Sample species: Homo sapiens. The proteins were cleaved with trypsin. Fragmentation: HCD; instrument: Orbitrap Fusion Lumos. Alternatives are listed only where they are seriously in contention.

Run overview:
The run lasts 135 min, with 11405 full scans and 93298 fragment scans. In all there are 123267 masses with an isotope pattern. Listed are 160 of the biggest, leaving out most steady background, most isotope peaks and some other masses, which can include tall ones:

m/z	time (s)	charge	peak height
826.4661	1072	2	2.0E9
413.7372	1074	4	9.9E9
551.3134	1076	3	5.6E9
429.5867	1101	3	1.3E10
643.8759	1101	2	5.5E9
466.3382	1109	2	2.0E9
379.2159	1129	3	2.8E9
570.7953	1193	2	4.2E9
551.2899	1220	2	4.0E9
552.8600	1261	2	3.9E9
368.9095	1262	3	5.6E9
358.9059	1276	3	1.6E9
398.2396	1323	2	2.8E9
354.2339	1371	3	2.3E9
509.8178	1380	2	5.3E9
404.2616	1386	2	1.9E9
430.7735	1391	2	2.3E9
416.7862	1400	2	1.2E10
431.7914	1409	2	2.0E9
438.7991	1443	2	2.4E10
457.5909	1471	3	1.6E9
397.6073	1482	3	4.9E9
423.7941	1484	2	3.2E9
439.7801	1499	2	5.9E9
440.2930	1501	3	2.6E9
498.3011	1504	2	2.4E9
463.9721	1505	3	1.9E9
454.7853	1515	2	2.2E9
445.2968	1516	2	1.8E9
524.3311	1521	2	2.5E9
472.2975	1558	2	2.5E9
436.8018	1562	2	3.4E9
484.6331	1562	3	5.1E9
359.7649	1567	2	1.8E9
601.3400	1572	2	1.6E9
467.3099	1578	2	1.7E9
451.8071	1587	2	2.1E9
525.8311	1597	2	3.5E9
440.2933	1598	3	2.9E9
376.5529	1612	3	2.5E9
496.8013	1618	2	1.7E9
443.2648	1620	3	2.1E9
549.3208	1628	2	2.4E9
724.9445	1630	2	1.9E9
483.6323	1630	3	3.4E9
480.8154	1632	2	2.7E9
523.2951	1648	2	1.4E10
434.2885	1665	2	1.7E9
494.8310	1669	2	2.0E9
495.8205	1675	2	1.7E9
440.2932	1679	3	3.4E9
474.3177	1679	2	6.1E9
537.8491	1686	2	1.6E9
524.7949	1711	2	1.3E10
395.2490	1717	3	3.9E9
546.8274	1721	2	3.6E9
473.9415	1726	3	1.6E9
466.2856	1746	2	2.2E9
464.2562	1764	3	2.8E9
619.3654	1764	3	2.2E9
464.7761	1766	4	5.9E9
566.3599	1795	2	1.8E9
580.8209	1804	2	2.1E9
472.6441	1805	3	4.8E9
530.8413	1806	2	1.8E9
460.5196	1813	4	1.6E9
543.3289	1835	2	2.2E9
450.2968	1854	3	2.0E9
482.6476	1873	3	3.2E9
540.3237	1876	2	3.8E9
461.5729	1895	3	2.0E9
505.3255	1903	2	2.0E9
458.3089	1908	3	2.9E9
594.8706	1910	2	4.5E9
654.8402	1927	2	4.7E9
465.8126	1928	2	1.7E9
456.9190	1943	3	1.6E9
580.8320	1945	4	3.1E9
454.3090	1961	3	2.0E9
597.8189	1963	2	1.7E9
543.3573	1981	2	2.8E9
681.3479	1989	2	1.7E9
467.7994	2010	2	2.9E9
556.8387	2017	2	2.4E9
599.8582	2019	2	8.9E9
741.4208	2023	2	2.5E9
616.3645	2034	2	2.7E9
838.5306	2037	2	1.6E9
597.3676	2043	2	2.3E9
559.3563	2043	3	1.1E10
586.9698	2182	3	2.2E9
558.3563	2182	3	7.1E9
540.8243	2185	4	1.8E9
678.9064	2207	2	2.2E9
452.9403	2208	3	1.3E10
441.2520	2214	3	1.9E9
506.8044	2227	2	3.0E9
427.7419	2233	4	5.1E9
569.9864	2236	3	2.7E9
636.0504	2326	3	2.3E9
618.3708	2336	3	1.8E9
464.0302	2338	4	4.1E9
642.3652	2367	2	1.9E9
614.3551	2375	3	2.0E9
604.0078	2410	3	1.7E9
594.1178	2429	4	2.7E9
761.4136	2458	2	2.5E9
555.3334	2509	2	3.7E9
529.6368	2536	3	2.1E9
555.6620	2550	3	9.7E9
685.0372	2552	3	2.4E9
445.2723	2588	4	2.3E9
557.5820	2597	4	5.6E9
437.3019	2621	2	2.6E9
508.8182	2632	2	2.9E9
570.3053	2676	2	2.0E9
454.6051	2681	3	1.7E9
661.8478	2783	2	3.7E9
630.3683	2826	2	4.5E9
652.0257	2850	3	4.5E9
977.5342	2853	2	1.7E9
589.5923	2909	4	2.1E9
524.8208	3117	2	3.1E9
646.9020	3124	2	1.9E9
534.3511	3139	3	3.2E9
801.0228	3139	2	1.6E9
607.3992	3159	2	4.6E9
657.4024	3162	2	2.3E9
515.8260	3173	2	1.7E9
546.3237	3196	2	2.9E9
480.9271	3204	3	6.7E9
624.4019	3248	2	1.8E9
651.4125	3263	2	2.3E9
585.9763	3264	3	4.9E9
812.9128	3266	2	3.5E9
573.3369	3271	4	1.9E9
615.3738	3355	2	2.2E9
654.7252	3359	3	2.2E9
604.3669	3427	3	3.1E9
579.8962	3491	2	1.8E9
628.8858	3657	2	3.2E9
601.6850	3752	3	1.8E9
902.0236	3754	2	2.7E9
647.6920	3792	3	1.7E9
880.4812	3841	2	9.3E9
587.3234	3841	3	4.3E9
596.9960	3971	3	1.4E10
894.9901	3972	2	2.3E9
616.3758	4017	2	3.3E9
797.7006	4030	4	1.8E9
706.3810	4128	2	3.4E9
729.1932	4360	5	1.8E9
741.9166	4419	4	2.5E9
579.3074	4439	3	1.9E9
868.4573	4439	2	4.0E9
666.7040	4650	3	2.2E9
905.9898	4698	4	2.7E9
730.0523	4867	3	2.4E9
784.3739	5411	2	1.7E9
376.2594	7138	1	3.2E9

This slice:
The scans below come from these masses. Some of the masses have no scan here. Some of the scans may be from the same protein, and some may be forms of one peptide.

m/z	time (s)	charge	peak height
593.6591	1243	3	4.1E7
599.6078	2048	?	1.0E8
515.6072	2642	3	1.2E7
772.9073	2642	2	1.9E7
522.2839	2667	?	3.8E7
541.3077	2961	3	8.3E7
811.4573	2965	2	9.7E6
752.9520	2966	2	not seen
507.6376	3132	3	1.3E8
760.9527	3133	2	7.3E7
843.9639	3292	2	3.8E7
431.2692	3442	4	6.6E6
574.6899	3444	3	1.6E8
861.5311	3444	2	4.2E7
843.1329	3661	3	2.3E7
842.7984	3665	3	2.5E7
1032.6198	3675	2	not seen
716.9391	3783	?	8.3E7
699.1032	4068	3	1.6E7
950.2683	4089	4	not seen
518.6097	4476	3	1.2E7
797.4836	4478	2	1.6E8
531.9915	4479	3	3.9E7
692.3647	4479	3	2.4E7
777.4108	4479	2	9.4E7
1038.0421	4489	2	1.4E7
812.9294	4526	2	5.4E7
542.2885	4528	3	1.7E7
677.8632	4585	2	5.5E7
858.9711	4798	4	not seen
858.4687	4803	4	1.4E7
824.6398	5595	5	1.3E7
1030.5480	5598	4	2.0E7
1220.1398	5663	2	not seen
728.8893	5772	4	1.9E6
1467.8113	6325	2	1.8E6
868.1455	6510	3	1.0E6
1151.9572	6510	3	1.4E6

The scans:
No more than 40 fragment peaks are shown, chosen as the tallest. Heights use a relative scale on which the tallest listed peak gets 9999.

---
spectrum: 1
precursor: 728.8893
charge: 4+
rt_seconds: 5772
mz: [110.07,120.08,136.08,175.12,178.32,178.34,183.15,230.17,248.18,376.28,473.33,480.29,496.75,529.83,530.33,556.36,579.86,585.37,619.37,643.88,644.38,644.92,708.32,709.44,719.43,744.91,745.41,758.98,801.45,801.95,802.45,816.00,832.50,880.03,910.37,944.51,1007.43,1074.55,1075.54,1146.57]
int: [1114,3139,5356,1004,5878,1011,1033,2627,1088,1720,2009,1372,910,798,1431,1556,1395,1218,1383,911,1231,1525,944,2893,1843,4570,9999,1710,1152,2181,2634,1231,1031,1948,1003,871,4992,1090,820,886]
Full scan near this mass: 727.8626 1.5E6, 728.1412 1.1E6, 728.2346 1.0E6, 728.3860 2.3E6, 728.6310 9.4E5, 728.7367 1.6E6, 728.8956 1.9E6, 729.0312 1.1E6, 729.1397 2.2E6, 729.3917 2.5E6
Peak identities: y1+ at 175.12; y5+ at 708.32; y7+ at 910.37; y8+ at 1007.43; b3+ at 556.36; b4+ at 719.43; b7++ at 644.92; b8++ at 709.44; b9++ at 758.98; b10++ at 816.00; b11++ at 880.03; immonium F at 120.08; immonium Y at 136.08; cleaved tag at 230.17
Rank 1: [TMT6plex]-VVQYLVK[TMT6plex]EVNQFPSDIEC[Carbamidomethyl]MR
Posterior probability: 0.99
Protein: Ankyrin repeat and KH domain-containing protein 1 (ANKHD1, Q8IWZ3)

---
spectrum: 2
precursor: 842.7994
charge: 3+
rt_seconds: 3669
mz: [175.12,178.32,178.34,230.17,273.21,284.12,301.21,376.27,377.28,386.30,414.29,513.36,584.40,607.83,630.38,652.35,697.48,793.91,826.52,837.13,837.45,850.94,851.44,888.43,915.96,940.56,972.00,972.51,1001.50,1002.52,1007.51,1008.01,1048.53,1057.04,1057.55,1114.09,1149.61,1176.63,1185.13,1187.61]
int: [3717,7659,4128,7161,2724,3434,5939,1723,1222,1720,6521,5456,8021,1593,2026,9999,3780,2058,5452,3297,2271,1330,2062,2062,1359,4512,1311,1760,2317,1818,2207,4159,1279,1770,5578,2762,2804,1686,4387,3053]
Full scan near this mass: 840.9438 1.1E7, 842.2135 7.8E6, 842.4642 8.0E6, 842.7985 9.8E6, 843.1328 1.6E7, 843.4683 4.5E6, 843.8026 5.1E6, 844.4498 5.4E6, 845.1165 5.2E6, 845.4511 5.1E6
Peak identities: y1+ at 175.12; y12++ at 652.35; y15++ at 793.91; y16++ at 850.94; y18++ at 972.00; y19++ at 1007.51; y20++ at 1057.04; b1+ at 301.21; b2+ at 414.29; b3+ at 513.36; b4+ at 584.40; b5+ at 697.48; b6+ at 826.52; b7+ at 940.56; b21++ at 1176.63; y8-NH3+ at 888.43; y9-NH3+ at 1001.50; y11-NH3+ at 1187.61; y20-NH3++ at 1048.53; a1+ at 273.21; a2+ at 386.30; parent-NH3+++ at 837.13; internal PAD at 284.12; cleaved tag at 230.17; y16++ isotope at 851.44; y18++ isotope at 972.51; y19++ isotope at 1008.01
Rank 1: [TMT6plex]-AIVAIENPADVSVISSRNTGQR
Posterior probability: 0.90
Protein: Small ribosomal subunit protein uS2B (RPSA2, A0A8I5KQE6) (or a close relative)

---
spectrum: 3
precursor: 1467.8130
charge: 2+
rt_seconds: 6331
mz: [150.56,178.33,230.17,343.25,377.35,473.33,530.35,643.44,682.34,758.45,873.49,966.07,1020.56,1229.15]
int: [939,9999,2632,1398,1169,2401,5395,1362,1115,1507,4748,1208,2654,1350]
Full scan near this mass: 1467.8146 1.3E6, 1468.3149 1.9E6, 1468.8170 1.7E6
Peak identities: y2+ at 473.33; y3+ at 530.35; y4+ at 643.44; b1+ at 343.25; b5+ at 758.45; b6+ at 873.49; b7+ at 1020.56; internal PLENLD at 682.34; cleaved tag at 230.17
Rank 1: [TMT6plex]-LQTSVDFPLENLDLSQYVIGPK[TMT6plex]
Posterior probability: 0.90
Protein: Ubiquitin carboxyl-terminal hydrolase 8 (USP8, P40818)

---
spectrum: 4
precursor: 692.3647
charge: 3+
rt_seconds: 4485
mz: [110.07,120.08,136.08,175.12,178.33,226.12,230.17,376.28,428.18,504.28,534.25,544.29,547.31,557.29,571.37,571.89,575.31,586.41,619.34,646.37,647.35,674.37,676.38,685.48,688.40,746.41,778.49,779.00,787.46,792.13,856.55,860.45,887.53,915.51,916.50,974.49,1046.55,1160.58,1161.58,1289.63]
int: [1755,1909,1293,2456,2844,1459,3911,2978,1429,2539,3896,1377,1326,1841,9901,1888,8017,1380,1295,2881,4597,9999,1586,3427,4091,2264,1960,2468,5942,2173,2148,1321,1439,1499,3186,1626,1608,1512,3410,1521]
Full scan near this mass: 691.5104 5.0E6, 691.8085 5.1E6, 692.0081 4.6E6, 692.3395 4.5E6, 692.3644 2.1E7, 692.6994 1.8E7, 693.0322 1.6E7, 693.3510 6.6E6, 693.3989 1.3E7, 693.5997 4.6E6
Peak identities: y1+ at 175.12; y4+ at 504.28; y6+ at 688.40; y8+ at 916.50; y10+ at 1160.58; b5+ at 575.31; b6+ at 674.37; b7+ at 787.46; b8+ at 915.51; b5-H2O+ at 557.29; a5+ at 547.31; a6+ at 646.37; cleaved tag at 230.17
Rank 1: [TMT6plex]-GGSGSVLQDEEVLASLER
Posterior probability: 0.90
Protein: Ubiquitin-associated protein 1 (UBAP1, Q9NZ09)

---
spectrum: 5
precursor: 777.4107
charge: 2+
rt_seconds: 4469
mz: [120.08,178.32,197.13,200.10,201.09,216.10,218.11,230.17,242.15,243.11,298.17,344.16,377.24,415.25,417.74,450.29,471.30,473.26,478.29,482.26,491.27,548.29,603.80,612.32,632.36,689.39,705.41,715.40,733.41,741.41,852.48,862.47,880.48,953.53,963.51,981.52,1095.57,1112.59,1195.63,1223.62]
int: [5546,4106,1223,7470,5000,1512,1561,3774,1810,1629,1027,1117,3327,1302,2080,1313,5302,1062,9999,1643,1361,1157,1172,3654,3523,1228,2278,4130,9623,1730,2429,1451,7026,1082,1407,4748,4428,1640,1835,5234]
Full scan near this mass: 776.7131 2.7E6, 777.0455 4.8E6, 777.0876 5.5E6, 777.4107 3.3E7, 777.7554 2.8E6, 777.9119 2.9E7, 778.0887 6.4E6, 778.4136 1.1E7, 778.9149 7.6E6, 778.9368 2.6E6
Peak identities: y2+ at 218.11; b1+ at 377.24; b2+ at 478.29; b4+ at 632.36; b5+ at 733.41; b6+ at 880.48; b7+ at 981.52; b8+ at 1095.57; b9+ at 1223.62; y2-H2O+ at 200.10; y2-NH3+ at 201.09; b5-H2O+ at 715.40; b6-H2O+ at 862.47; b7-H2O+ at 963.51; a2+ at 450.29; a5+ at 705.41; a6+ at 852.48; a7+ at 953.53; a9+ at 1195.63; internal TN at 216.10; internal QI at 242.15; internal NQ at 243.11; internal TNQ at 344.16; immonium F at 120.08; cleaved tag at 230.17
Rank 1: [TMT6plex]-FTPGTFTNQIQA
Posterior probability: 0.99
Protein: Small ribosomal subunit protein uS2B (RPSA2, A0A8I5KQE6) (or a close relative)

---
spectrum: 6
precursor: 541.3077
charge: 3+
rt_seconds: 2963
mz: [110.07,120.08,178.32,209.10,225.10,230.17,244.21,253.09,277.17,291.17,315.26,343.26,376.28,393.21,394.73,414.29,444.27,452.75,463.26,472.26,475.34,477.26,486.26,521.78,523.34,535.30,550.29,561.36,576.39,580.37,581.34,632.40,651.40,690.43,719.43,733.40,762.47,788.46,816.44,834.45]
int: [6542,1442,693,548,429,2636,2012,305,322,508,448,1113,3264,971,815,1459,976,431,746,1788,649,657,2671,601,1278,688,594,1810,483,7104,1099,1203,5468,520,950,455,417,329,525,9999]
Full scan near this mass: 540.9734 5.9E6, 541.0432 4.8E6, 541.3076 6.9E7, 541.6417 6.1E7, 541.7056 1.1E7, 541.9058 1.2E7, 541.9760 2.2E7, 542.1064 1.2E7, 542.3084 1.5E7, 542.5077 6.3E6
Peak identities: y1+ at 376.28; y2+ at 475.34; y3+ at 576.39; y4+ at 690.43; b2+ at 444.27; b3++ at 291.17; b5++ at 393.21; parent-H2O+++ at 535.30; immonium H at 110.07; immonium F at 120.08; cleaved tag at 230.17
Rank 1: [TMT6plex]-VDHFGFNTVK[TMT6plex]
Posterior probability: 0.99
Protein: Lysosomal Pro-X carboxypeptidase (PRCP, P42785)

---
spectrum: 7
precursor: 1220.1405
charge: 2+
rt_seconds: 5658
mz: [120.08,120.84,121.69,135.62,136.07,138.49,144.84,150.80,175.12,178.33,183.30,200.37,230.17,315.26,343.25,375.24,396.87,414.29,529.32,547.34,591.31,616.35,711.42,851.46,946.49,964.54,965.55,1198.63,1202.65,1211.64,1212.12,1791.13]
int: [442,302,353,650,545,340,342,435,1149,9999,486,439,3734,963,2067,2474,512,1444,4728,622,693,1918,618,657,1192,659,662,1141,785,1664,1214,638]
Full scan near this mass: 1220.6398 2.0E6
Peak identities: y1+ at 175.12; y3+ at 375.24; y5+ at 591.31; y7+ at 851.46; y8+ at 964.54; b1+ at 343.25; b2+ at 414.29; b3+ at 529.32; b4+ at 616.35; b7+ at 946.49; b5-H2O+ at 711.42; a1+ at 315.26; parent-NH3++ at 1211.64; immonium F at 120.08; cleaved tag at 230.17; y8+ isotope at 965.55
Rank 1: [TMT6plex]-IADSIGC[Carbamidomethyl]STNNILFLTDVTR
Posterior probability: 0.99
Protein: Enolase-phosphatase E1 (ENOPH1, Q9UHY7)

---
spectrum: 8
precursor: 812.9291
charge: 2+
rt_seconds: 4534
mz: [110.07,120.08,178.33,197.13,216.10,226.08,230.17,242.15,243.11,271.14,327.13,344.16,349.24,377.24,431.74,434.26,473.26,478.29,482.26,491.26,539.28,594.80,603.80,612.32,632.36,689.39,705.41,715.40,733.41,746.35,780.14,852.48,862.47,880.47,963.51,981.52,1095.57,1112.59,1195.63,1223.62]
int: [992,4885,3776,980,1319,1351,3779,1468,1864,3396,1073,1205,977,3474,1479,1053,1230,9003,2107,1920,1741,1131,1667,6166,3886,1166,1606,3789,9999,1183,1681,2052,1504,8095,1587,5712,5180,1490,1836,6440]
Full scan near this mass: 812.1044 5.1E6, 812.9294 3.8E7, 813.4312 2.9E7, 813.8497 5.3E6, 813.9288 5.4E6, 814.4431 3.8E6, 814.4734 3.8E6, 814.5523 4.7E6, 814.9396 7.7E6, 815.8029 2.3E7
Compared with scan 5, the neutral mass is about 71.04 Da heavier. Shared peaks include scan 5's b1+, b2+, b4+, b5+, b6+, b7+, b8+ and b9+.
Peak identities: b1+ at 377.24; b2+ at 478.29; b4+ at 632.36; b5+ at 733.41; b6+ at 880.47; b7+ at 981.52; b8+ at 1095.57; b9+ at 1223.62; y3-H2O+ at 271.14; b5-H2O+ at 715.40; b6-H2O+ at 862.47; b7-H2O+ at 963.51; a1+ at 349.24; a5+ at 705.41; a6+ at 852.48; a9+ at 1195.63; internal TN at 216.10; internal QI at 242.15; internal NQ at 243.11; internal TNQ at 344.16; immonium F at 120.08; cleaved tag at 230.17
Rank 1: [TMT6plex]-FTPGTFTNQIQAA
Posterior probability: 0.99
Protein: Small ribosomal subunit protein uS2B (RPSA2, A0A8I5KQE6) (or a close relative)

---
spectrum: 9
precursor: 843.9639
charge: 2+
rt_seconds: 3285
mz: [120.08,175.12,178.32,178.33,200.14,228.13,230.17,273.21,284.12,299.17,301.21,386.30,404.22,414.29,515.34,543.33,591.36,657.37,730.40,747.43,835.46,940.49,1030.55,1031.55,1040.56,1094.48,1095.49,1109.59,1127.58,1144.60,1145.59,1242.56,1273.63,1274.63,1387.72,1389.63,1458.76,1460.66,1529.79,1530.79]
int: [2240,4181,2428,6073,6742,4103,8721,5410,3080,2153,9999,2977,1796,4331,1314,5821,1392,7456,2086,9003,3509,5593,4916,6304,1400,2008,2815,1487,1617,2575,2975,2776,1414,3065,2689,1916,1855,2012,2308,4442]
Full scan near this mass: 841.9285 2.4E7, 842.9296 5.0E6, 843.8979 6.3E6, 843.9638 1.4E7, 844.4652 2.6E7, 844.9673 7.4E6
Relative to scan 2, this peptide measures about 839.46 Da lighter. Shared peaks include that scan's b1+, b2+ and y1+.
Peak identities: y1+ at 175.12; y7+ at 747.43; y10+ at 1030.55; y11+ at 1144.60; y12+ at 1273.63; b1+ at 301.21; b2+ at 414.29; b3+ at 543.33; b4+ at 657.37; b7+ at 940.49; a1+ at 273.21; a2+ at 386.30; a3+ at 515.34; parent-NH3++ at 835.46; internal PAD at 284.12; cleaved tag at 230.17; y10+ isotope at 1031.55; y11+ isotope at 1145.59
Rank 1: [TMT6plex]-AIENPADVSVISSR
Posterior probability: 0.90
Protein: Small ribosomal subunit protein uS2B (RPSA2, A0A8I5KQE6) (or a close relative)

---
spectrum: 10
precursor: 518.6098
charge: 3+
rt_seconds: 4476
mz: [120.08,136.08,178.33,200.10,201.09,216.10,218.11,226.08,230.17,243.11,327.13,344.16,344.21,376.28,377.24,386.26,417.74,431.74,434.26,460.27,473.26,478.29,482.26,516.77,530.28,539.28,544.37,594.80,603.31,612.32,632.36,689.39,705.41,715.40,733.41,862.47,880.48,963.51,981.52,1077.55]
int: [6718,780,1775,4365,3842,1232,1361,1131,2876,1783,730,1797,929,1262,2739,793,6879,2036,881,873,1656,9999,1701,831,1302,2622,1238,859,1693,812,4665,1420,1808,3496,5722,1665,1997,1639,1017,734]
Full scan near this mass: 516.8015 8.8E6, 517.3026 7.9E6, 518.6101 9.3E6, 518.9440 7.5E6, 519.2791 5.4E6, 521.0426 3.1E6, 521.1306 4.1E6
Same neutral mass as scan 5, in a different charge state and at about the same time. Shared peaks include scan 5's b1+, b2+, b4+, b5+, b6+, b7+ and y2+.
Peak identities: y2+ at 218.11; b1+ at 377.24; b2+ at 478.29; b4+ at 632.36; b5+ at 733.41; b6+ at 880.48; b7+ at 981.52; y2-H2O+ at 200.10; y2-NH3+ at 201.09; b2-H2O+ at 460.27; b5-H2O+ at 715.40; b6-H2O+ at 862.47; b7-H2O+ at 963.51; b8-H2O+ at 1077.55; a5+ at 705.41; internal TN at 216.10; internal NQ at 243.11; internal TNQ at 344.16; immonium F at 120.08; cleaved tag at 230.17
Rank 1: [TMT6plex]-FTPGTFTNQIQA
Posterior probability: 0.99
Protein: Small ribosomal subunit protein uS2B (RPSA2, A0A8I5KQE6) (or a close relative)

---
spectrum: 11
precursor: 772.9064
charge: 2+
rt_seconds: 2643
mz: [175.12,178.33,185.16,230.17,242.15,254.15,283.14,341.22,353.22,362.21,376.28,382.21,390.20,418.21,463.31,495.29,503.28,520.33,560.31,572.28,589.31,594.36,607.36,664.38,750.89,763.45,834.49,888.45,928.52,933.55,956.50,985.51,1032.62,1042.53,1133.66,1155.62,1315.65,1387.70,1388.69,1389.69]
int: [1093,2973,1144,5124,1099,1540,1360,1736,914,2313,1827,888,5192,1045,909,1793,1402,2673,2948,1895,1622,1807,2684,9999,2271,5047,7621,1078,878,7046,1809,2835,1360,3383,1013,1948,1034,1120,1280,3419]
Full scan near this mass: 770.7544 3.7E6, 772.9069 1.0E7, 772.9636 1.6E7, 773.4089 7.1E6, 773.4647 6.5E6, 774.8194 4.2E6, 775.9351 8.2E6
Peak identities: y1+ at 175.12; y5+ at 589.31; y8+ at 888.45; y9+ at 985.51; y10+ at 1042.53; y11+ at 1155.62; b1+ at 390.20; b2+ at 503.28; b3+ at 560.31; b7+ at 956.50; y3-NH3+ at 418.21; y5-NH3+ at 572.28; a1+ at 362.21; cleaved tag at 230.17
Rank 1: [TMT6plex]-C[Carbamidomethyl]LGPPTTPGPYR
Posterior probability: 0.99
Protein: DNA-3-methyladenine glycosylase (MPG, P29372)

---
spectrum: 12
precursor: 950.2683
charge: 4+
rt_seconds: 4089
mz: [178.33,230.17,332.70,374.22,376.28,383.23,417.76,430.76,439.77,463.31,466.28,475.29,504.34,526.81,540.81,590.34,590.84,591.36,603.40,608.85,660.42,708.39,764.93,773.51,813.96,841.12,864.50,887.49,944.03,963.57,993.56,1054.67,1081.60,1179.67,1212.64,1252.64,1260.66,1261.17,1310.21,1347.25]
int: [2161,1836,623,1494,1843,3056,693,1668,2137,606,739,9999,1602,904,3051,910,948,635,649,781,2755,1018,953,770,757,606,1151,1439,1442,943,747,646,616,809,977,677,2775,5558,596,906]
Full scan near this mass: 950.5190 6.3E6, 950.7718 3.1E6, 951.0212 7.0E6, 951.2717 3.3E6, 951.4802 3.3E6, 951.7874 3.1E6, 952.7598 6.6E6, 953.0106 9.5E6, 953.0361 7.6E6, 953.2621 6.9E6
Peak identities: y1+ at 376.28; y2+ at 504.34; y3+ at 603.40; y4+ at 660.42; y5+ at 773.51; y21++ at 1260.66; y22++ at 1310.21; b4++ at 332.70; b5++ at 383.23; b6++ at 439.77; b7++ at 475.29; b8++ at 540.81; b9+ at 1179.67; b9++ at 590.34; b5-H2O++ at 374.22; b6-H2O++ at 430.76; b7-H2O++ at 466.28; cleaved tag at 230.17; b9++ isotope at 590.84; y21++ isotope at 1261.17
Rank 1: [TMT6plex]-VPTHTLAMVVPPQEPDRTSQENSPALLGVQK[TMT6plex]
Posterior probability: 0.90
Protein: Ankyrin repeat and KH domain-containing protein 1 (ANKHD1, Q8IWZ3)

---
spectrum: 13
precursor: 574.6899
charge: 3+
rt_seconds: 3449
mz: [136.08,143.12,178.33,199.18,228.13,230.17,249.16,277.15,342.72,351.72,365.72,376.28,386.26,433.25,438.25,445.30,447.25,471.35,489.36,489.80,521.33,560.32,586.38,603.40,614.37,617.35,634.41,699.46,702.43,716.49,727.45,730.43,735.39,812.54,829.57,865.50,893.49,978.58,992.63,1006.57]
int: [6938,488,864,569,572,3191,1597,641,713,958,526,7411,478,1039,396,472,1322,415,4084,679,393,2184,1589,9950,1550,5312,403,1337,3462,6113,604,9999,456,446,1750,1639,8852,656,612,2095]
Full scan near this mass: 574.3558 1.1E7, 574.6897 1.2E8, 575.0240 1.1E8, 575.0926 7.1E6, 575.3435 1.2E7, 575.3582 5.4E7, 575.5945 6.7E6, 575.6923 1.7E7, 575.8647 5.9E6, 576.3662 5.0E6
Peak identities: y1+ at 376.28; y2+ at 489.36; y3+ at 603.40; y4+ at 716.49; y5+ at 829.57; y6+ at 992.63; b2+ at 445.30; b3+ at 560.32; b4+ at 617.35; b5+ at 730.43; b5++ at 365.72; b6+ at 893.49; b6++ at 447.25; b7+ at 1006.57; y2-H2O+ at 471.35; y3-NH3+ at 586.38; y4-NH3+ at 699.46; y5-NH3+ at 812.54; b6-H2O++ at 438.25; a5+ at 702.43; a6+ at 865.50; a7+ at 978.58; internal IN at 228.13; internal IY-CO at 249.16; internal IY at 277.15; immonium Y at 136.08; cleaved tag at 230.17
Rank 1: K[TMT6plex]SDGIYIINLK[TMT6plex]
Posterior probability: 0.50
Competing matches: [TMT6plex]-KSDGIYIINLK[TMT6plex] (0.45)
Positional isomers that this scan does not fully resolve.
Protein: Small ribosomal subunit protein uS2B (RPSA2, A0A8I5KQE6) (or a close relative)

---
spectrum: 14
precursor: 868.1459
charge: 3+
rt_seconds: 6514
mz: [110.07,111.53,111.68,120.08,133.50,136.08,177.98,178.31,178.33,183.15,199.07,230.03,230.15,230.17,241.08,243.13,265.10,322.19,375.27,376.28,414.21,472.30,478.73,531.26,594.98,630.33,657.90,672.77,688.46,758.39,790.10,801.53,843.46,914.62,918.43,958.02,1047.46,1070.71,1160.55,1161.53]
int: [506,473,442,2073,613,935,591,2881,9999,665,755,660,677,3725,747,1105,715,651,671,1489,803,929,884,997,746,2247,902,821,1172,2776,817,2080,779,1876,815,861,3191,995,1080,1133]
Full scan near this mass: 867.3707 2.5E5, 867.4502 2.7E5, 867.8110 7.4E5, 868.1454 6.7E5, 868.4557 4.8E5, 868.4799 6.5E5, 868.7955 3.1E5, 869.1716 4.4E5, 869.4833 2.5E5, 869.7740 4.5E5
Peak identities: y4+ at 688.46; y5+ at 801.53; y6+ at 914.62; y8+ at 1070.71; b3+ at 531.26; b4+ at 630.33; b5+ at 758.39; b6+ at 918.43; b7+ at 1047.46; b8+ at 1160.55; cleaved tag at 230.17
Rank 1: [TMT6plex]-GDEVQC[Carbamidomethyl]EIEELGVIINK[TMT6plex]VV with an M+1 precursor
Posterior probability: 0.99
Protein: Oxaloacetate tautomerase FAHD2B, mitochondrial (FAHD2B, Q6P2I3) (or a close relative)

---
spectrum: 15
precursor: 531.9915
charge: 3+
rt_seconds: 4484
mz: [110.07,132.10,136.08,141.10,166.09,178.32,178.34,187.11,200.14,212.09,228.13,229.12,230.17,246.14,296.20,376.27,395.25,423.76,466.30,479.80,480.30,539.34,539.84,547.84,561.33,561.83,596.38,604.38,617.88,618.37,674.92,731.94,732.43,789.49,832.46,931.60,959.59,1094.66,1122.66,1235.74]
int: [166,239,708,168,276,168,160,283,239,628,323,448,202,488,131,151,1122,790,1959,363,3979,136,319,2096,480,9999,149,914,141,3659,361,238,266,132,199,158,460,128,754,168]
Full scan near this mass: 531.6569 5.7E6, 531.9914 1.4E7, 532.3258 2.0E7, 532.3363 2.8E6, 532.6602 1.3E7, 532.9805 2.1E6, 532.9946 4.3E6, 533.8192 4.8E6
Peak identities: y1+ at 132.10; y2+ at 246.14; b3+ at 789.49; b3++ at 395.25; b4++ at 423.76; b5+ at 959.59; b5++ at 480.30; b6+ at 1122.66; b6++ at 561.83; b7+ at 1235.74; b7++ at 618.37; b8++ at 674.92; b9++ at 731.94; y2-H2O+ at 228.13; y2-NH3+ at 229.12; a5+ at 931.60; a6+ at 1094.66; immonium Y at 136.08; cleaved tag at 230.17
Rank 1: [TMT6plex]-K[TMT6plex]SDGIYIINL
Posterior probability: 0.99
Protein: Small ribosomal subunit protein uS2B (RPSA2, A0A8I5KQE6) (or a close relative)

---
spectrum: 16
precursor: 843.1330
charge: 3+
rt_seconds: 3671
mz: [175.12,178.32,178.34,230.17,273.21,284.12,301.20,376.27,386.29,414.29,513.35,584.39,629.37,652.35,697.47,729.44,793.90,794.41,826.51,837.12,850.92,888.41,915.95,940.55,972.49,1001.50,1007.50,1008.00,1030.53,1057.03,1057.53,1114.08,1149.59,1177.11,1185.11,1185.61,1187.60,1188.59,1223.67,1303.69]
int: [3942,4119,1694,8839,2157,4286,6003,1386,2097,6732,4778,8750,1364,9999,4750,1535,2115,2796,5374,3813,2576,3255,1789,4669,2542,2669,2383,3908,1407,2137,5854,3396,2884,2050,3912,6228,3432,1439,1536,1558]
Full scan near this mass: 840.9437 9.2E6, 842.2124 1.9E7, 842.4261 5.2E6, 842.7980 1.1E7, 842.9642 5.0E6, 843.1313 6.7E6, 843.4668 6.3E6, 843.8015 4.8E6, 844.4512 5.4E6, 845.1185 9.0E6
Peak identities: y1+ at 175.12; y12+ at 1303.69; y12++ at 652.35; y15++ at 793.90; y16++ at 850.92; y19++ at 1007.50; y20++ at 1057.03; b1+ at 301.20; b2+ at 414.29; b3+ at 513.35; b4+ at 584.39; b5+ at 697.47; b6+ at 826.51; b7+ at 940.55; b10+ at 1223.67; y8-NH3+ at 888.41; y9-NH3+ at 1001.50; y11-NH3+ at 1187.60; a1+ at 273.21; a2+ at 386.29; parent-NH3+++ at 837.12; internal PAD at 284.12; cleaved tag at 230.17; y15++ isotope at 794.41; y19++ isotope at 1008.00; y20++ isotope at 1057.53
Rank 1: [TMT6plex]-AIVAIENPADVSVISSRNTGQR with an M+1 precursor
Posterior probability: 0.90
Protein: Small ribosomal subunit protein uS2B (RPSA2, A0A8I5KQE6) (or a close relative)

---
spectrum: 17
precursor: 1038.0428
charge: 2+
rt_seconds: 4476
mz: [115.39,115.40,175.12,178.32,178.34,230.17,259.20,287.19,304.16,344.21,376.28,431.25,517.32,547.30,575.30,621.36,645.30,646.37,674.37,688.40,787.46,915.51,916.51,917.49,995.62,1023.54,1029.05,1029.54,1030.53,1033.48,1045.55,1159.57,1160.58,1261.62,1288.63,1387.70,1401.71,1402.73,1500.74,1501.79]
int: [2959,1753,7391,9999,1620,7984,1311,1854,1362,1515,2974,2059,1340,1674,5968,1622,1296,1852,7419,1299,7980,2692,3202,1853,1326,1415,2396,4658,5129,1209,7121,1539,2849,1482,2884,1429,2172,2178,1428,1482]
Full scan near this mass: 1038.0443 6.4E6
The same neutral mass as scan 4, in a different charge state and at about the same time. The peaks in common include that scan's b5+, b6+, b7+, b8+, y1+, y6+, y8+ and y10+.
Peak identities: y1+ at 175.12; y2+ at 304.16; y6+ at 688.40; y8+ at 916.51; y9+ at 1045.55; y10+ at 1160.58; y12+ at 1401.71; b1+ at 287.19; b2+ at 344.21; b3+ at 431.25; b5+ at 575.30; b6+ at 674.37; b7+ at 787.46; b8+ at 915.51; b9+ at 1030.53; b10+ at 1159.57; b11+ at 1288.63; b12+ at 1387.70; a1+ at 259.20; a5+ at 547.30; a6+ at 646.37; parent-H2O++ at 1029.05; parent-NH3++ at 1029.54; cleaved tag at 230.17
Rank 1: [TMT6plex]-GGSGSVLQDEEVLASLER
Posterior probability: 0.99
Protein: Ubiquitin-associated protein 1 (UBAP1, Q9NZ09)

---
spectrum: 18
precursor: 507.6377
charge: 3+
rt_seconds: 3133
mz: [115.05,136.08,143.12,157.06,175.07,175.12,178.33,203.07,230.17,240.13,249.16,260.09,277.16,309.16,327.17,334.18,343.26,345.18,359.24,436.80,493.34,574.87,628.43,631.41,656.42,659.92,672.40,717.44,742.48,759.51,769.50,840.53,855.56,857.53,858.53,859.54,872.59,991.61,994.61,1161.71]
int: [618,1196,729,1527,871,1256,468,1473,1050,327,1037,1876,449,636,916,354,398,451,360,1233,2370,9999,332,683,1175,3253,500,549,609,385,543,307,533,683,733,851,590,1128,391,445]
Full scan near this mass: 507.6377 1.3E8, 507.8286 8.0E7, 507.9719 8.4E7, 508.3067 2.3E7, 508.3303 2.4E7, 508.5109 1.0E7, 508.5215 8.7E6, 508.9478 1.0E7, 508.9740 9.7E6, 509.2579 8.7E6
Peak identities: y1+ at 175.12; y4+ at 759.51; y5+ at 872.59; y5++ at 436.80; y6++ at 493.34; y7++ at 574.87; y8++ at 631.41; y9++ at 659.92; y10++ at 717.44; b2+ at 203.07; b3+ at 260.09; y3-NH3+ at 628.43; y4-NH3+ at 742.48; y5-NH3+ at 855.56; a2+ at 175.07; internal IY-CO at 249.16; internal IY at 277.16; internal GIY at 334.18; immonium Y at 136.08; cleaved tag at 230.17
Rank 1: SDGIYIINLK[TMT6plex]R
Posterior probability: 0.99
Protein: Small ribosomal subunit protein uS2B (RPSA2, A0A8I5KQE6) (or a close relative)

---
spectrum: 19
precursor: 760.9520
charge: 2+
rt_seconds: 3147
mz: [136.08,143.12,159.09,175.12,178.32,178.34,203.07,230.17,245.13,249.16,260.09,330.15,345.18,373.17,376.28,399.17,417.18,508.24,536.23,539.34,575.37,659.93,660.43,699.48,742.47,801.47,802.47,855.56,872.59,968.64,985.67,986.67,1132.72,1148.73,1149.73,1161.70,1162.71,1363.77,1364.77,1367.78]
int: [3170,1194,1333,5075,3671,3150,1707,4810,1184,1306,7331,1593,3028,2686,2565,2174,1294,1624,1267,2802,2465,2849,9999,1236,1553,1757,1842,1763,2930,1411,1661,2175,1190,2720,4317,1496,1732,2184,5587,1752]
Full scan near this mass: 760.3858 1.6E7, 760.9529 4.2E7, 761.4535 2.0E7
The same neutral mass as scan 18, at another charge and at about the same time. Recurring here: that scan's b2+, b3+, y1+, y5+ and y9++.
Peak identities: y1+ at 175.12; y5+ at 872.59; y6+ at 985.67; y7+ at 1148.73; y9++ at 659.93; b2+ at 203.07; b3+ at 260.09; b4+ at 373.17; b5+ at 536.23; y4-NH3+ at 742.47; y5-NH3+ at 855.56; y6-NH3+ at 968.64; a4+ at 345.18; a5+ at 508.24; immonium Y at 136.08; cleaved tag at 230.17
Rank 1: SDGIYIINLK[TMT6plex]R
Posterior probability: 0.99
Protein: Small ribosomal subunit protein uS2B (RPSA2, A0A8I5KQE6) (or a close relative)

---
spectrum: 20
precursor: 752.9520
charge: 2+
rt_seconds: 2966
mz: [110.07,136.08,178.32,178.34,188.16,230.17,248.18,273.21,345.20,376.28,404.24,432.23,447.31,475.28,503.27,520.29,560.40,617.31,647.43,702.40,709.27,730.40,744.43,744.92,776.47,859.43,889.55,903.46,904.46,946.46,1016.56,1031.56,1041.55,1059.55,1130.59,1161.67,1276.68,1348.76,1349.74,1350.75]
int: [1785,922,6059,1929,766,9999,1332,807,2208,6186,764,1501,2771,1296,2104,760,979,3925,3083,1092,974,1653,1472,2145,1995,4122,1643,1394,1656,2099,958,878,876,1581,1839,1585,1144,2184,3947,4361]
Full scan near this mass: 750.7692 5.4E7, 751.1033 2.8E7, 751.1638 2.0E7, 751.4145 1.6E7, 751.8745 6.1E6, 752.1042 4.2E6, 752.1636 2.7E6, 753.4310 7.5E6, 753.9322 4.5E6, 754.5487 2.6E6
Peak identities: y1+ at 376.28; b7+ at 903.46; b8+ at 1016.56; parent-NH3++ at 744.43; cleaved tag at 230.17
Rank 1: [TMT6plex]-GAISSEEIIK[TMT6plex]
Posterior probability: 0.50
Protein: Mediator of RNA polymerase II transcription subunit 4 (MED4, Q9NPJ6), if the peptide is right
Likely interfering peptide: [TMT6plex]-DSANLESLAK[TMT6plex], charge 2, m/z 753.43; its peaks: b2+ at 432.23; y2+ at 447.31; b3+ at 503.27; y3+ at 560.40; b4+ at 617.31; y4+ at 647.43; y5+ at 776.47; b6+ at 859.43; y6+ at 889.55; b7+ at 946.46; b8+ at 1059.55; b9+ at 1130.59; y9+ at 1161.67

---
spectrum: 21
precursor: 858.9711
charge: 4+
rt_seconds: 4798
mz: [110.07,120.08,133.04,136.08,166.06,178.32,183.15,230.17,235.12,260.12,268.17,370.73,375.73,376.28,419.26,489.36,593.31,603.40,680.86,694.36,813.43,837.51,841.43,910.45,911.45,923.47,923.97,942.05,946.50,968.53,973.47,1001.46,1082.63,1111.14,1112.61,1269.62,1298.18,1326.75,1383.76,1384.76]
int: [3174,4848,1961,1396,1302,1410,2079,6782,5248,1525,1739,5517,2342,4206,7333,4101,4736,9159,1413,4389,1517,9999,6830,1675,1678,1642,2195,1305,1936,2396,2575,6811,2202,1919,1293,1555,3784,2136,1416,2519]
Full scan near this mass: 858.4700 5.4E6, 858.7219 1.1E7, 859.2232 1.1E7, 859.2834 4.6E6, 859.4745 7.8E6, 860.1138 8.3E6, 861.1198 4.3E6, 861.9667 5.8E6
Peak identities: y1+ at 376.28; y2+ at 489.36; y3+ at 603.40; y4++ at 370.73; y5+ at 837.51; y5++ at 419.26; b3+ at 593.31; b4+ at 694.36; b5+ at 841.43; b6+ at 1001.46; a5+ at 813.43; a6+ at 973.47; internal PH at 235.12; internal PLG at 268.17; immonium H at 110.07; immonium F at 120.08; immonium C(cam) at 133.04; cleaved tag at 230.17
Rank 1: [TMT6plex]-TFDTFC[Carbamidomethyl]PLGPALVTK[TMT6plex]DSVADPHNLK[TMT6plex] with an M+2 precursor
Posterior probability: 0.90
Protein: Oxaloacetate tautomerase FAHD2B, mitochondrial (FAHD2B, Q6P2I3) (or a close relative)

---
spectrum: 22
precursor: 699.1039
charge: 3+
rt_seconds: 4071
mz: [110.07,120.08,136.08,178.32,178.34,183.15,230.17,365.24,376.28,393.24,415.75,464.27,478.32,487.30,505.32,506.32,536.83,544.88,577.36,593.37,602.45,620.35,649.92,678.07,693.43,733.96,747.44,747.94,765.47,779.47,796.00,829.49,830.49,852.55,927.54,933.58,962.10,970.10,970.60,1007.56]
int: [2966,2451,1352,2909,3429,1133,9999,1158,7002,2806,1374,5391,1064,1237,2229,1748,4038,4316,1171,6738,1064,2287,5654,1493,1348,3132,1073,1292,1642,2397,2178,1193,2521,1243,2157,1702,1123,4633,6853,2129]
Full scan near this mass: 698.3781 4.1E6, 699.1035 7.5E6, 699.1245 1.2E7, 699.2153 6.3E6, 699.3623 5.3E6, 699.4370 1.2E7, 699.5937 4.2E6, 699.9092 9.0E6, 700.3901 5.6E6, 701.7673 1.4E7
Peak identities: y1+ at 376.28; y3+ at 602.45; y5++ at 544.88; b1+ at 393.24; b2+ at 506.32; b3+ at 577.36; b7+ at 1007.56; b9++ at 747.44; a1+ at 365.24; a2+ at 478.32; parent-NH3+++ at 693.43; immonium Y at 136.08; cleaved tag at 230.17; b9++ isotope at 747.94
Rank 1: [TMT6plex]-YIATITDK[TMT6plex]ELLK[TMT6plex]
Posterior probability: 0.99
Protein: Ankyrin repeat and KH domain-containing protein 1 (ANKHD1, Q8IWZ3)

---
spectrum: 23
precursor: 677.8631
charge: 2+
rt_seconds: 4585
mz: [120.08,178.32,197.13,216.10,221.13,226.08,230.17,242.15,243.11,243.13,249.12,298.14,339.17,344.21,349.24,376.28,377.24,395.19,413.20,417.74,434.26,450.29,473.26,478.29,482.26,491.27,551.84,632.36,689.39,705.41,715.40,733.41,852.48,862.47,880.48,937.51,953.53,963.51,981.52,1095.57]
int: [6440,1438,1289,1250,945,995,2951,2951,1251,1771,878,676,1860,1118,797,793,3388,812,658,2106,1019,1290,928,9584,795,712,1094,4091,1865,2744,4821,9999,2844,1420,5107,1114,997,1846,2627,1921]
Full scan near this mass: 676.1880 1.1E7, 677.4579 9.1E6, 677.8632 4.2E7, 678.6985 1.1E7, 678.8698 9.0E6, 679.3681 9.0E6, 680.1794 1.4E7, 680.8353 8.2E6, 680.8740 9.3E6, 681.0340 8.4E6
Relative to scan 5, this peptide measures about 199.10 Da lighter. Recurring here: that scan's b1+, b2+, b4+, b5+, b6+, b7+ and b8+.
Peak identities: b1+ at 377.24; b2+ at 478.29; b4+ at 632.36; b5+ at 733.41; b6+ at 880.48; b7+ at 981.52; b8+ at 1095.57; y2-H2O+ at 242.15; y2-NH3+ at 243.13; b5-H2O+ at 715.40; b6-H2O+ at 862.47; b7-H2O+ at 963.51; a1+ at 349.24; a2+ at 450.29; a5+ at 705.41; a6+ at 852.48; a7+ at 953.53; internal TN at 216.10; internal TF-CO at 221.13; internal NQ at 243.11; internal TF at 249.12; immonium F at 120.08; cleaved tag at 230.17
Rank 1: [TMT6plex]-FTPGTFTNQI
Posterior probability: 0.99
Protein: Small ribosomal subunit protein uS2B (RPSA2, A0A8I5KQE6) (or a close relative)

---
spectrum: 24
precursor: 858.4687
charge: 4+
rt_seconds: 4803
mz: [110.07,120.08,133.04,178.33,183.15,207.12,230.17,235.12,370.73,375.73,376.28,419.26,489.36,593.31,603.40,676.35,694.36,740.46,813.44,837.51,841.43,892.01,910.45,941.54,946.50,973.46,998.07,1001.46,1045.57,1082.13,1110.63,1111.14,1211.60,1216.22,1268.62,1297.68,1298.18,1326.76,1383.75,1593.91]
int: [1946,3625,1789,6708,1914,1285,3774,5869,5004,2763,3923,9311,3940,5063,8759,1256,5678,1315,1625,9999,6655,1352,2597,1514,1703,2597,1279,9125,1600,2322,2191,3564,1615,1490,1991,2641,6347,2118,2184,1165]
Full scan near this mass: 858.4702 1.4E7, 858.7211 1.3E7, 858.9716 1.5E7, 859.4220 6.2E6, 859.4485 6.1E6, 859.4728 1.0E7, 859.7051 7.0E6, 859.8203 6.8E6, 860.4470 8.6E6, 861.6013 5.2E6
Peak identities: y1+ at 376.28; y2+ at 489.36; y3+ at 603.40; y4+ at 740.46; y4++ at 370.73; y5+ at 837.51; y5++ at 419.26; y12++ at 892.01; y13++ at 941.54; y16++ at 1082.13; y17++ at 1110.63; b3+ at 593.31; b4+ at 694.36; b5+ at 841.43; b6+ at 1001.46; b8+ at 1211.60; b9+ at 1268.62; b20++ at 1297.68; b4-H2O+ at 676.35; b15-NH3++ at 1045.57; a5+ at 813.44; a6+ at 973.46; internal PH-CO at 207.12; internal PH at 235.12; immonium H at 110.07; immonium F at 120.08; immonium C(cam) at 133.04; cleaved tag at 230.17; y17++ isotope at 1111.14; b20++ isotope at 1298.18
Rank 1: [TMT6plex]-TFDTFC[Carbamidomethyl]PLGPALVTK[TMT6plex]DSVADPHNLK[TMT6plex]
Posterior probability: 0.99
Protein: Oxaloacetate tautomerase FAHD2B, mitochondrial (FAHD2B, Q6P2I3) (or a close relative)

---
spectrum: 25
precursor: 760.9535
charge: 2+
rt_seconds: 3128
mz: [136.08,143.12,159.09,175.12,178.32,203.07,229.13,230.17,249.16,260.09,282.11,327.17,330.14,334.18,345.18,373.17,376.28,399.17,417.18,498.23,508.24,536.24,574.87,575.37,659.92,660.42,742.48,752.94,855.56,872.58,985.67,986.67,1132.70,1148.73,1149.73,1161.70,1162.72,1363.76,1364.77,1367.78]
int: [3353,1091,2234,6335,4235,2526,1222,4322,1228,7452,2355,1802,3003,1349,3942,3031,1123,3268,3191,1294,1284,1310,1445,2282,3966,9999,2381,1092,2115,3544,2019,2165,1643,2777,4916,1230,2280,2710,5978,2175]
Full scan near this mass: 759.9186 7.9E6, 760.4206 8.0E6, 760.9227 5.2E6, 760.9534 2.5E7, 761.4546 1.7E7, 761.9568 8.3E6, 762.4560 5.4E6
The same neutral mass as scan 18, at another charge and at about the same time. The peaks in common include scan 18's b2+, b3+, y1+, y5+, y7++ and y9++.
Peak identities: y1+ at 175.12; y5+ at 872.58; y6+ at 985.67; y7+ at 1148.73; y7++ at 574.87; y9++ at 659.92; b2+ at 203.07; b3+ at 260.09; b4+ at 373.17; b5+ at 536.24; y4-NH3+ at 742.48; y5-NH3+ at 855.56; a4+ at 345.18; a5+ at 508.24; internal GIY at 334.18; immonium Y at 136.08; cleaved tag at 230.17; y6+ isotope at 986.67
Rank 1: SDGIYIINLK[TMT6plex]R
Posterior probability: 0.99
Protein: Small ribosomal subunit protein uS2B (RPSA2, A0A8I5KQE6) (or a close relative)

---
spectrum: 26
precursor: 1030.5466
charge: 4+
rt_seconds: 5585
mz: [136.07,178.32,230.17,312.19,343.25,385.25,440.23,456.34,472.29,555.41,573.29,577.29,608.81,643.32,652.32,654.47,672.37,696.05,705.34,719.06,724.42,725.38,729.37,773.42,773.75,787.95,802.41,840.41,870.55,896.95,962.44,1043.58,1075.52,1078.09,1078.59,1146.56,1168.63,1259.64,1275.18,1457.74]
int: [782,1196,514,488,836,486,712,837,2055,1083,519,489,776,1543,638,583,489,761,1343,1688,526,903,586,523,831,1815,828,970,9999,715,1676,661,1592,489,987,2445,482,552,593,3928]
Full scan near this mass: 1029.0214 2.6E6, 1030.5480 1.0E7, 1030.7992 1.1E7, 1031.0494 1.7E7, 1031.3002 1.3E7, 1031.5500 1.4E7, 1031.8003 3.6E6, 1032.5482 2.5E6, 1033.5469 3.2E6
Peak identities: y3+ at 385.25; y4+ at 472.29; y7+ at 802.41; y8+ at 962.44; y9+ at 1075.52; y10+ at 1146.56; y11+ at 1259.64; y13+ at 1457.74; y13++ at 729.37; b1+ at 343.25; b2+ at 456.34; b3+ at 555.41; b4+ at 654.47; b6+ at 870.55; b12++ at 787.95; b16+++ at 672.37; b17++ at 1043.58; b17+++ at 696.05; b19++ at 1168.63; b21++ at 1275.18; b18-H2O++ at 1078.09; internal PLT at 312.19; internal DPRA at 440.23; internal PRADHQ at 705.34; immonium Y at 136.07; cleaved tag at 230.17; b18-H2O++ isotope at 1078.59
Rank 1: [TMT6plex]-LLVVTDPRADHQPLTEASYVNLPTIALC[Carbamidomethyl]NTDSPLR
Posterior probability: 0.99
Protein: Small ribosomal subunit protein uS2B (RPSA2, A0A8I5KQE6) (or a close relative)

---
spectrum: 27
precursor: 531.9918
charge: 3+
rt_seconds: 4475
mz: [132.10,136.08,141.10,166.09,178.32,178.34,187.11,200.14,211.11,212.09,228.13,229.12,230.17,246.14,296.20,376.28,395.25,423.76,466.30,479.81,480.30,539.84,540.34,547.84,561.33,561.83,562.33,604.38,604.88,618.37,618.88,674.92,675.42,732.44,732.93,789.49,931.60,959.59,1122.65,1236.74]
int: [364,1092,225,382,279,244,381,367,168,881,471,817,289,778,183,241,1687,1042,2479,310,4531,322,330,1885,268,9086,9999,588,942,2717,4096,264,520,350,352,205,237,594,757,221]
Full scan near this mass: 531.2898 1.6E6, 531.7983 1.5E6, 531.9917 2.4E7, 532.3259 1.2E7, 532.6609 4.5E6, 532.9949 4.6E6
Same precursor as scan 15 and at about the same time. The peaks in common include scan 15's b5+, b5++, b6+, b6++, b7++, b8++, y1+ and y2+.
Peak identities: y1+ at 132.10; y2+ at 246.14; b3+ at 789.49; b3++ at 395.25; b4++ at 423.76; b5+ at 959.59; b5++ at 480.30; b6+ at 1122.65; b6++ at 561.83; b7++ at 618.37; b8++ at 674.92; y2-H2O+ at 228.13; y2-NH3+ at 229.12; a5+ at 931.60; immonium Y at 136.08; cleaved tag at 230.17; b6++ isotope at 562.33; b7++ isotope at 618.88
Rank 1: [TMT6plex]-K[TMT6plex]SDGIYIINL
Posterior probability: 0.99
Protein: Small ribosomal subunit protein uS2B (RPSA2, A0A8I5KQE6) (or a close relative)

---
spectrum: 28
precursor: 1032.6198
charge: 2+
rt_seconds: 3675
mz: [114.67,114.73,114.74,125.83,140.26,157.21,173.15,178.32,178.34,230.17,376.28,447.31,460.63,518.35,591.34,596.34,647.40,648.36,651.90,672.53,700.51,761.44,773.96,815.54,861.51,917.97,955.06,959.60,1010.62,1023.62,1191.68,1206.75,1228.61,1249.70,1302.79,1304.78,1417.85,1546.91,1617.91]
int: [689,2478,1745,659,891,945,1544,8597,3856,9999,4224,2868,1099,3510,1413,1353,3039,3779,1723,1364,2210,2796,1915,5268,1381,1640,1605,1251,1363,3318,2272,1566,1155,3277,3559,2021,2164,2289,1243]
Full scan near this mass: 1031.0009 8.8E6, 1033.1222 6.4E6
Peak identities: y1+ at 376.28; y2+ at 447.31; y3+ at 518.35; y4+ at 647.40; y10+ at 1249.70; y12++ at 861.51; b2+ at 700.51; b3+ at 815.54; b5+ at 959.60; b7+ at 1191.68; b7++ at 596.34; b8+ at 1304.78; b9+ at 1417.85; b10+ at 1546.91; b10++ at 773.96; b11+ at 1617.91; a2+ at 672.53; parent-H2O++ at 1023.62; cleaved tag at 230.17
Rank 1: [TMT6plex]-LK[TMT6plex]DGSTMLIEAAK[TMT6plex]
Posterior probability: 0.99
Protein: Ankyrin repeat and KH domain-containing protein 1 (ANKHD1, Q8IWZ3) (or a close relative)

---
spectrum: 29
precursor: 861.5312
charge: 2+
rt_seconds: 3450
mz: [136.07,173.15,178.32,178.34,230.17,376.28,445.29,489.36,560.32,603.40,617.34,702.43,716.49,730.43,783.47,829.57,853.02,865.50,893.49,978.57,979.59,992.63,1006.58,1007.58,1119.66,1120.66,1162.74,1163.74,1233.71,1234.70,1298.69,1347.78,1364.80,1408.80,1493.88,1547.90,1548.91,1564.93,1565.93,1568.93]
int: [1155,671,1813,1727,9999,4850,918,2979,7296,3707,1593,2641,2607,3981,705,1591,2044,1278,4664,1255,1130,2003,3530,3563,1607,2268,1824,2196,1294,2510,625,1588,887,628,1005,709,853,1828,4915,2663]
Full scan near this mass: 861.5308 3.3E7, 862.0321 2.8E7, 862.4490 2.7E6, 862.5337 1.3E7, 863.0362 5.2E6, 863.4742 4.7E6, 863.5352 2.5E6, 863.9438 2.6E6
Peak identities: y1+ at 376.28; y2+ at 489.36; y3+ at 603.40; y4+ at 716.49; y5+ at 829.57; y6+ at 992.63; y8+ at 1162.74; y10+ at 1364.80; b2+ at 445.29; b3+ at 560.32; b4+ at 617.34; b5+ at 730.43; b6+ at 893.49; b7+ at 1006.58; b8+ at 1119.66; b9+ at 1233.71; y10-NH3+ at 1347.78; a5+ at 702.43; a6+ at 865.50; a7+ at 978.57; parent-NH3++ at 853.02; immonium Y at 136.07; cleaved tag at 230.17; b7+ isotope at 1007.58; y8+ isotope at 1163.74
Rank 1: K[TMT6plex]SDGIYIINLK[TMT6plex]
Posterior probability: 0.90
Competing matches: [TMT6plex]-KSDGIYIINLK[TMT6plex] (0.10)
Positional isomers that this scan does not fully resolve.
Protein: Small ribosomal subunit protein uS2B (RPSA2, A0A8I5KQE6) (or a close relative)

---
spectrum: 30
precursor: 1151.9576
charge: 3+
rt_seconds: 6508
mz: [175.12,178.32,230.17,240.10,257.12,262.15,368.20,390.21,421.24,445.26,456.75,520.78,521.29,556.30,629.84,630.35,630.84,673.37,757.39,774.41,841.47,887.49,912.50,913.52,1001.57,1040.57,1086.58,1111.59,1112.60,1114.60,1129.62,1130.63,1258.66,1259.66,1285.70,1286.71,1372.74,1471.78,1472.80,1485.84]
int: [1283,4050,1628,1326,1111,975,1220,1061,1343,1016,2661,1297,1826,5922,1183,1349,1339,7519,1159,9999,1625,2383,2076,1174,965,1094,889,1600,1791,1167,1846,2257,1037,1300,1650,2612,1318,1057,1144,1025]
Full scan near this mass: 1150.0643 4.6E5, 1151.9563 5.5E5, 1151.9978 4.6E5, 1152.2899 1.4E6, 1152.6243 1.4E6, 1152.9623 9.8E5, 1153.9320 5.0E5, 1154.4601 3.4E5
Peak identities: y1+ at 175.12; y2+ at 262.15; y3+ at 390.21; y7+ at 774.41; y8+ at 887.49; y10+ at 1129.62; y12+ at 1285.70; y13+ at 1471.78; b3+ at 445.26; b5+ at 673.37; b7+ at 841.47; b8+ at 912.50; b9+ at 1040.57; b10+ at 1111.59; b11+ at 1258.66; y7-NH3+ at 757.39; y10-NH3+ at 1112.60; y10-H2O++ at 556.30; internal QQ at 257.12; cleaved tag at 230.17; y10+ isotope at 1130.63; b11+ isotope at 1259.66
Rank 1: [TMT6plex]-GSALDPAAQAFLLEQQLWGVELLPSSLQSR
Posterior probability: 0.99
Protein: Protein phosphatase 1 regulatory subunit 15B (PPP1R15B, Q5SWA1)

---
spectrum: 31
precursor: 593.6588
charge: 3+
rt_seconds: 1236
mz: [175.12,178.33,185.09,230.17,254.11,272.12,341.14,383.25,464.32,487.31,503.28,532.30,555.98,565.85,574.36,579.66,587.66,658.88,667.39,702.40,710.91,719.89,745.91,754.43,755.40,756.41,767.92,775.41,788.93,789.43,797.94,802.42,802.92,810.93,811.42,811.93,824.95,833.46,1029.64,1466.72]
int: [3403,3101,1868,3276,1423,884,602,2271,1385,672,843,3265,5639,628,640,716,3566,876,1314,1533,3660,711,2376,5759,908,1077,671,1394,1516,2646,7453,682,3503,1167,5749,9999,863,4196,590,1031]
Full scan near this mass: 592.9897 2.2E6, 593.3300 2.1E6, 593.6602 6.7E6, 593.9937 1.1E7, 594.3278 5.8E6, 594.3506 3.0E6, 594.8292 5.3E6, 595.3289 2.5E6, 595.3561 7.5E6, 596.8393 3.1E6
Peak identities: y1+ at 175.12; y5++ at 574.36; y7++ at 667.39; y8++ at 710.91; y9++ at 754.43; y9+++ at 503.28; y10++ at 797.94; y10+++ at 532.30; y11++ at 833.46; y11+++ at 555.98; b2+ at 185.09; b3+ at 272.12; y5-NH3++ at 565.85; y7-NH3++ at 658.88; y8-NH3++ at 702.40; y9-NH3++ at 745.91; y10-H2O++ at 788.93; y10-NH3++ at 789.43; y11-NH3++ at 824.95; b3-H2O+ at 254.11; b4-H2O+ at 341.14; parent-H2O+++ at 587.66; internal EK[TMT6plex] at 487.31; cleaved tag at 230.17
Rank 1: [Acetyl]-AASSSGEK[TMT6plex]EK[TMT6plex]ER
Posterior probability: 0.99
Protein: Mediator of RNA polymerase II transcription subunit 4 (MED4, Q9NPJ6)

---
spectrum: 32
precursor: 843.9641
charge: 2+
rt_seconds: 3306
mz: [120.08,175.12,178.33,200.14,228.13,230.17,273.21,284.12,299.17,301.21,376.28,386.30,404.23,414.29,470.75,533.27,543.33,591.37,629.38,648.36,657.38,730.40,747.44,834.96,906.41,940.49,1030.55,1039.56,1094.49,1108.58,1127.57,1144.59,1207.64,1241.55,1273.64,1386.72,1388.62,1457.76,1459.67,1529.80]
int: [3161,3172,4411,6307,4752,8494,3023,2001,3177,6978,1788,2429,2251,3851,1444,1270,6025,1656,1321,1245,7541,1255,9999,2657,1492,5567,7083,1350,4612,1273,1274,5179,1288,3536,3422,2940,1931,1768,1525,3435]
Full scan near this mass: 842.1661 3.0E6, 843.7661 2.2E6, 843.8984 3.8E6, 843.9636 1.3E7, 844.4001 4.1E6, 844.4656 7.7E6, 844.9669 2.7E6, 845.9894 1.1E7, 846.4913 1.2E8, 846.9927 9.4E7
Same precursor as scan 9 and at about the same time. Recurring here: scan 9's b3+, b4+, b7+, y1+, y7+, y10+, y11+ and y12+.
Peak identities: y1+ at 175.12; y6+ at 648.36; y7+ at 747.44; y10+ at 1030.55; y11+ at 1144.59; y12+ at 1273.64; y13+ at 1386.72; b1+ at 301.21; b2+ at 414.29; b3+ at 543.33; b4+ at 657.38; b7+ at 940.49; b8+ at 1039.56; y11-NH3+ at 1127.57; b9-H2O+ at 1108.58; b10-H2O+ at 1207.64; a1+ at 273.21; a2+ at 386.30; a4+ at 629.38; parent-H2O++ at 834.96; internal PAD at 284.12; cleaved tag at 230.17
Rank 1: [TMT6plex]-AIENPADVSVISSR
Posterior probability: 0.99
Protein: Small ribosomal subunit protein uS2B (RPSA2, A0A8I5KQE6) (or a close relative)

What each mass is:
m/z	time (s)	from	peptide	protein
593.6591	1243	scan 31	[Acetyl]-AASSSGEK[TMT6plex]EK[TMT6plex]ER	MED4
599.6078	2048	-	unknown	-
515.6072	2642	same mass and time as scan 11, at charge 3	[TMT6plex]-C[Carbamidomethyl]LGPPTTPGPYR	MPG
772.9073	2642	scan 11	[TMT6plex]-C[Carbamidomethyl]LGPPTTPGPYR	MPG
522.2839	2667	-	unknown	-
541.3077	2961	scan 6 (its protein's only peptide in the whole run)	[TMT6plex]-VDHFGFNTVK[TMT6plex]	PRCP (rests on one peptide)
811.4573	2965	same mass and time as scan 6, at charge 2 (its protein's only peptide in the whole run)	[TMT6plex]-VDHFGFNTVK[TMT6plex]	PRCP (rests on one peptide)
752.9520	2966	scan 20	[TMT6plex]-GAISSEEIIK[TMT6plex] (uncertain)	MED4, if the peptide is right
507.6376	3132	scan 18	SDGIYIINLK[TMT6plex]R	RPSA2 (or a close relative)
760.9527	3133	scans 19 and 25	SDGIYIINLK[TMT6plex]R	RPSA2 (or a close relative)
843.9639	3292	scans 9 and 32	[TMT6plex]-AIENPADVSVISSR	RPSA2 (or a close relative)
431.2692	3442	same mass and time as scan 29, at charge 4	K[TMT6plex]SDGIYIINLK[TMT6plex] (site uncertain)	RPSA2 (or a close relative)
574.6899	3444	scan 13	K[TMT6plex]SDGIYIINLK[TMT6plex] (site uncertain)	RPSA2 (or a close relative)
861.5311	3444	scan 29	K[TMT6plex]SDGIYIINLK[TMT6plex] (site uncertain)	RPSA2 (or a close relative)
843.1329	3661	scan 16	[TMT6plex]-AIVAIENPADVSVISSRNTGQR with an M+1 precursor	RPSA2 (or a close relative)
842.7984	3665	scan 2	[TMT6plex]-AIVAIENPADVSVISSRNTGQR	RPSA2 (or a close relative)
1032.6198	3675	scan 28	[TMT6plex]-LK[TMT6plex]DGSTMLIEAAK[TMT6plex]	ANKHD1 (or a close relative)
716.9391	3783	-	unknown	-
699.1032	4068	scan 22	[TMT6plex]-YIATITDK[TMT6plex]ELLK[TMT6plex]	ANKHD1
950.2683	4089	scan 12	[TMT6plex]-VPTHTLAMVVPPQEPDRTSQENSPALLGVQK[TMT6plex]	ANKHD1
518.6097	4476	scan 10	[TMT6plex]-FTPGTFTNQIQA	RPSA2 (or a close relative)
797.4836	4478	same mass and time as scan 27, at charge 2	[TMT6plex]-K[TMT6plex]SDGIYIINL	RPSA2 (or a close relative)
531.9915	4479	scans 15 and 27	[TMT6plex]-K[TMT6plex]SDGIYIINL	RPSA2 (or a close relative)
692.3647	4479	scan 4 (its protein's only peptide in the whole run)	[TMT6plex]-GGSGSVLQDEEVLASLER	UBAP1 (rests on one peptide)
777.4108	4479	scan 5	[TMT6plex]-FTPGTFTNQIQA	RPSA2 (or a close relative)
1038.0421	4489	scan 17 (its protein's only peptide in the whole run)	[TMT6plex]-GGSGSVLQDEEVLASLER	UBAP1 (rests on one peptide)
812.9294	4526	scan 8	[TMT6plex]-FTPGTFTNQIQAA	RPSA2 (or a close relative)
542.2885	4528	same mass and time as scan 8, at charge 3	[TMT6plex]-FTPGTFTNQIQAA	RPSA2 (or a close relative)
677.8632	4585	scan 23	[TMT6plex]-FTPGTFTNQI	RPSA2 (or a close relative)
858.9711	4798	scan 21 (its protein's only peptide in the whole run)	[TMT6plex]-TFDTFC[Carbamidomethyl]PLGPALVTK[TMT6plex]DSVADPHNLK[TMT6plex] with an M+2 precursor	FAHD2B (or a close relative) (rests on one peptide)
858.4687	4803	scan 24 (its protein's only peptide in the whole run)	[TMT6plex]-TFDTFC[Carbamidomethyl]PLGPALVTK[TMT6plex]DSVADPHNLK[TMT6plex]	FAHD2B (or a close relative) (rests on one peptide)
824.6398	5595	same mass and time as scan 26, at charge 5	[TMT6plex]-LLVVTDPRADHQPLTEASYVNLPTIALC[Carbamidomethyl]NTDSPLR	RPSA2 (or a close relative)
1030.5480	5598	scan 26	[TMT6plex]-LLVVTDPRADHQPLTEASYVNLPTIALC[Carbamidomethyl]NTDSPLR	RPSA2 (or a close relative)
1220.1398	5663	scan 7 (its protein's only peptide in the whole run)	[TMT6plex]-IADSIGC[Carbamidomethyl]STNNILFLTDVTR	ENOPH1 (rests on one peptide)
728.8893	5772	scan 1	[TMT6plex]-VVQYLVK[TMT6plex]EVNQFPSDIEC[Carbamidomethyl]MR	ANKHD1
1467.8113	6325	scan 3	[TMT6plex]-LQTSVDFPLENLDLSQYVIGPK[TMT6plex]	USP8
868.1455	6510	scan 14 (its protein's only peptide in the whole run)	[TMT6plex]-GDEVQC[Carbamidomethyl]EIEELGVIINK[TMT6plex]VV with an M+1 precursor	FAHD2B (or a close relative) (rests on one peptide)
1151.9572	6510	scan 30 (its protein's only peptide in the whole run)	[TMT6plex]-GSALDPAAQAFLLEQQLWGVELLPSSLQSR	PPP1R15B (rests on one peptide)

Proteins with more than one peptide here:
- Scans 1, 12, 22 and 28: 4 peptides of Ankyrin repeat and KH domain-containing protein 1 (ANKHD1, Q8IWZ3). These scans cover residues 665-677, 718-748 and 1373-1404 of its 2542 residues. 1 of the peptides could also come from a close relative.
- Scans 2, 5, 8, 9, 10, 13, 15, 16, 18, 19, 23, 25, 26, 27, 29 and 32: 9 peptides of Small ribosomal subunit protein uS2B (RPSA2, A0A8I5KQE6). These scans cover residues 42-53, 64-85, 103-115 and 121-155 of its 295 residues. Each could also come from a close relative.
- Scans 14, 21 and 24: 2 peptides of Oxaloacetate tautomerase FAHD2B, mitochondrial (FAHD2B, Q6P2I3). These scans cover residues 210-234 and 296-314 of its 314 residues. Each could also come from a close relative.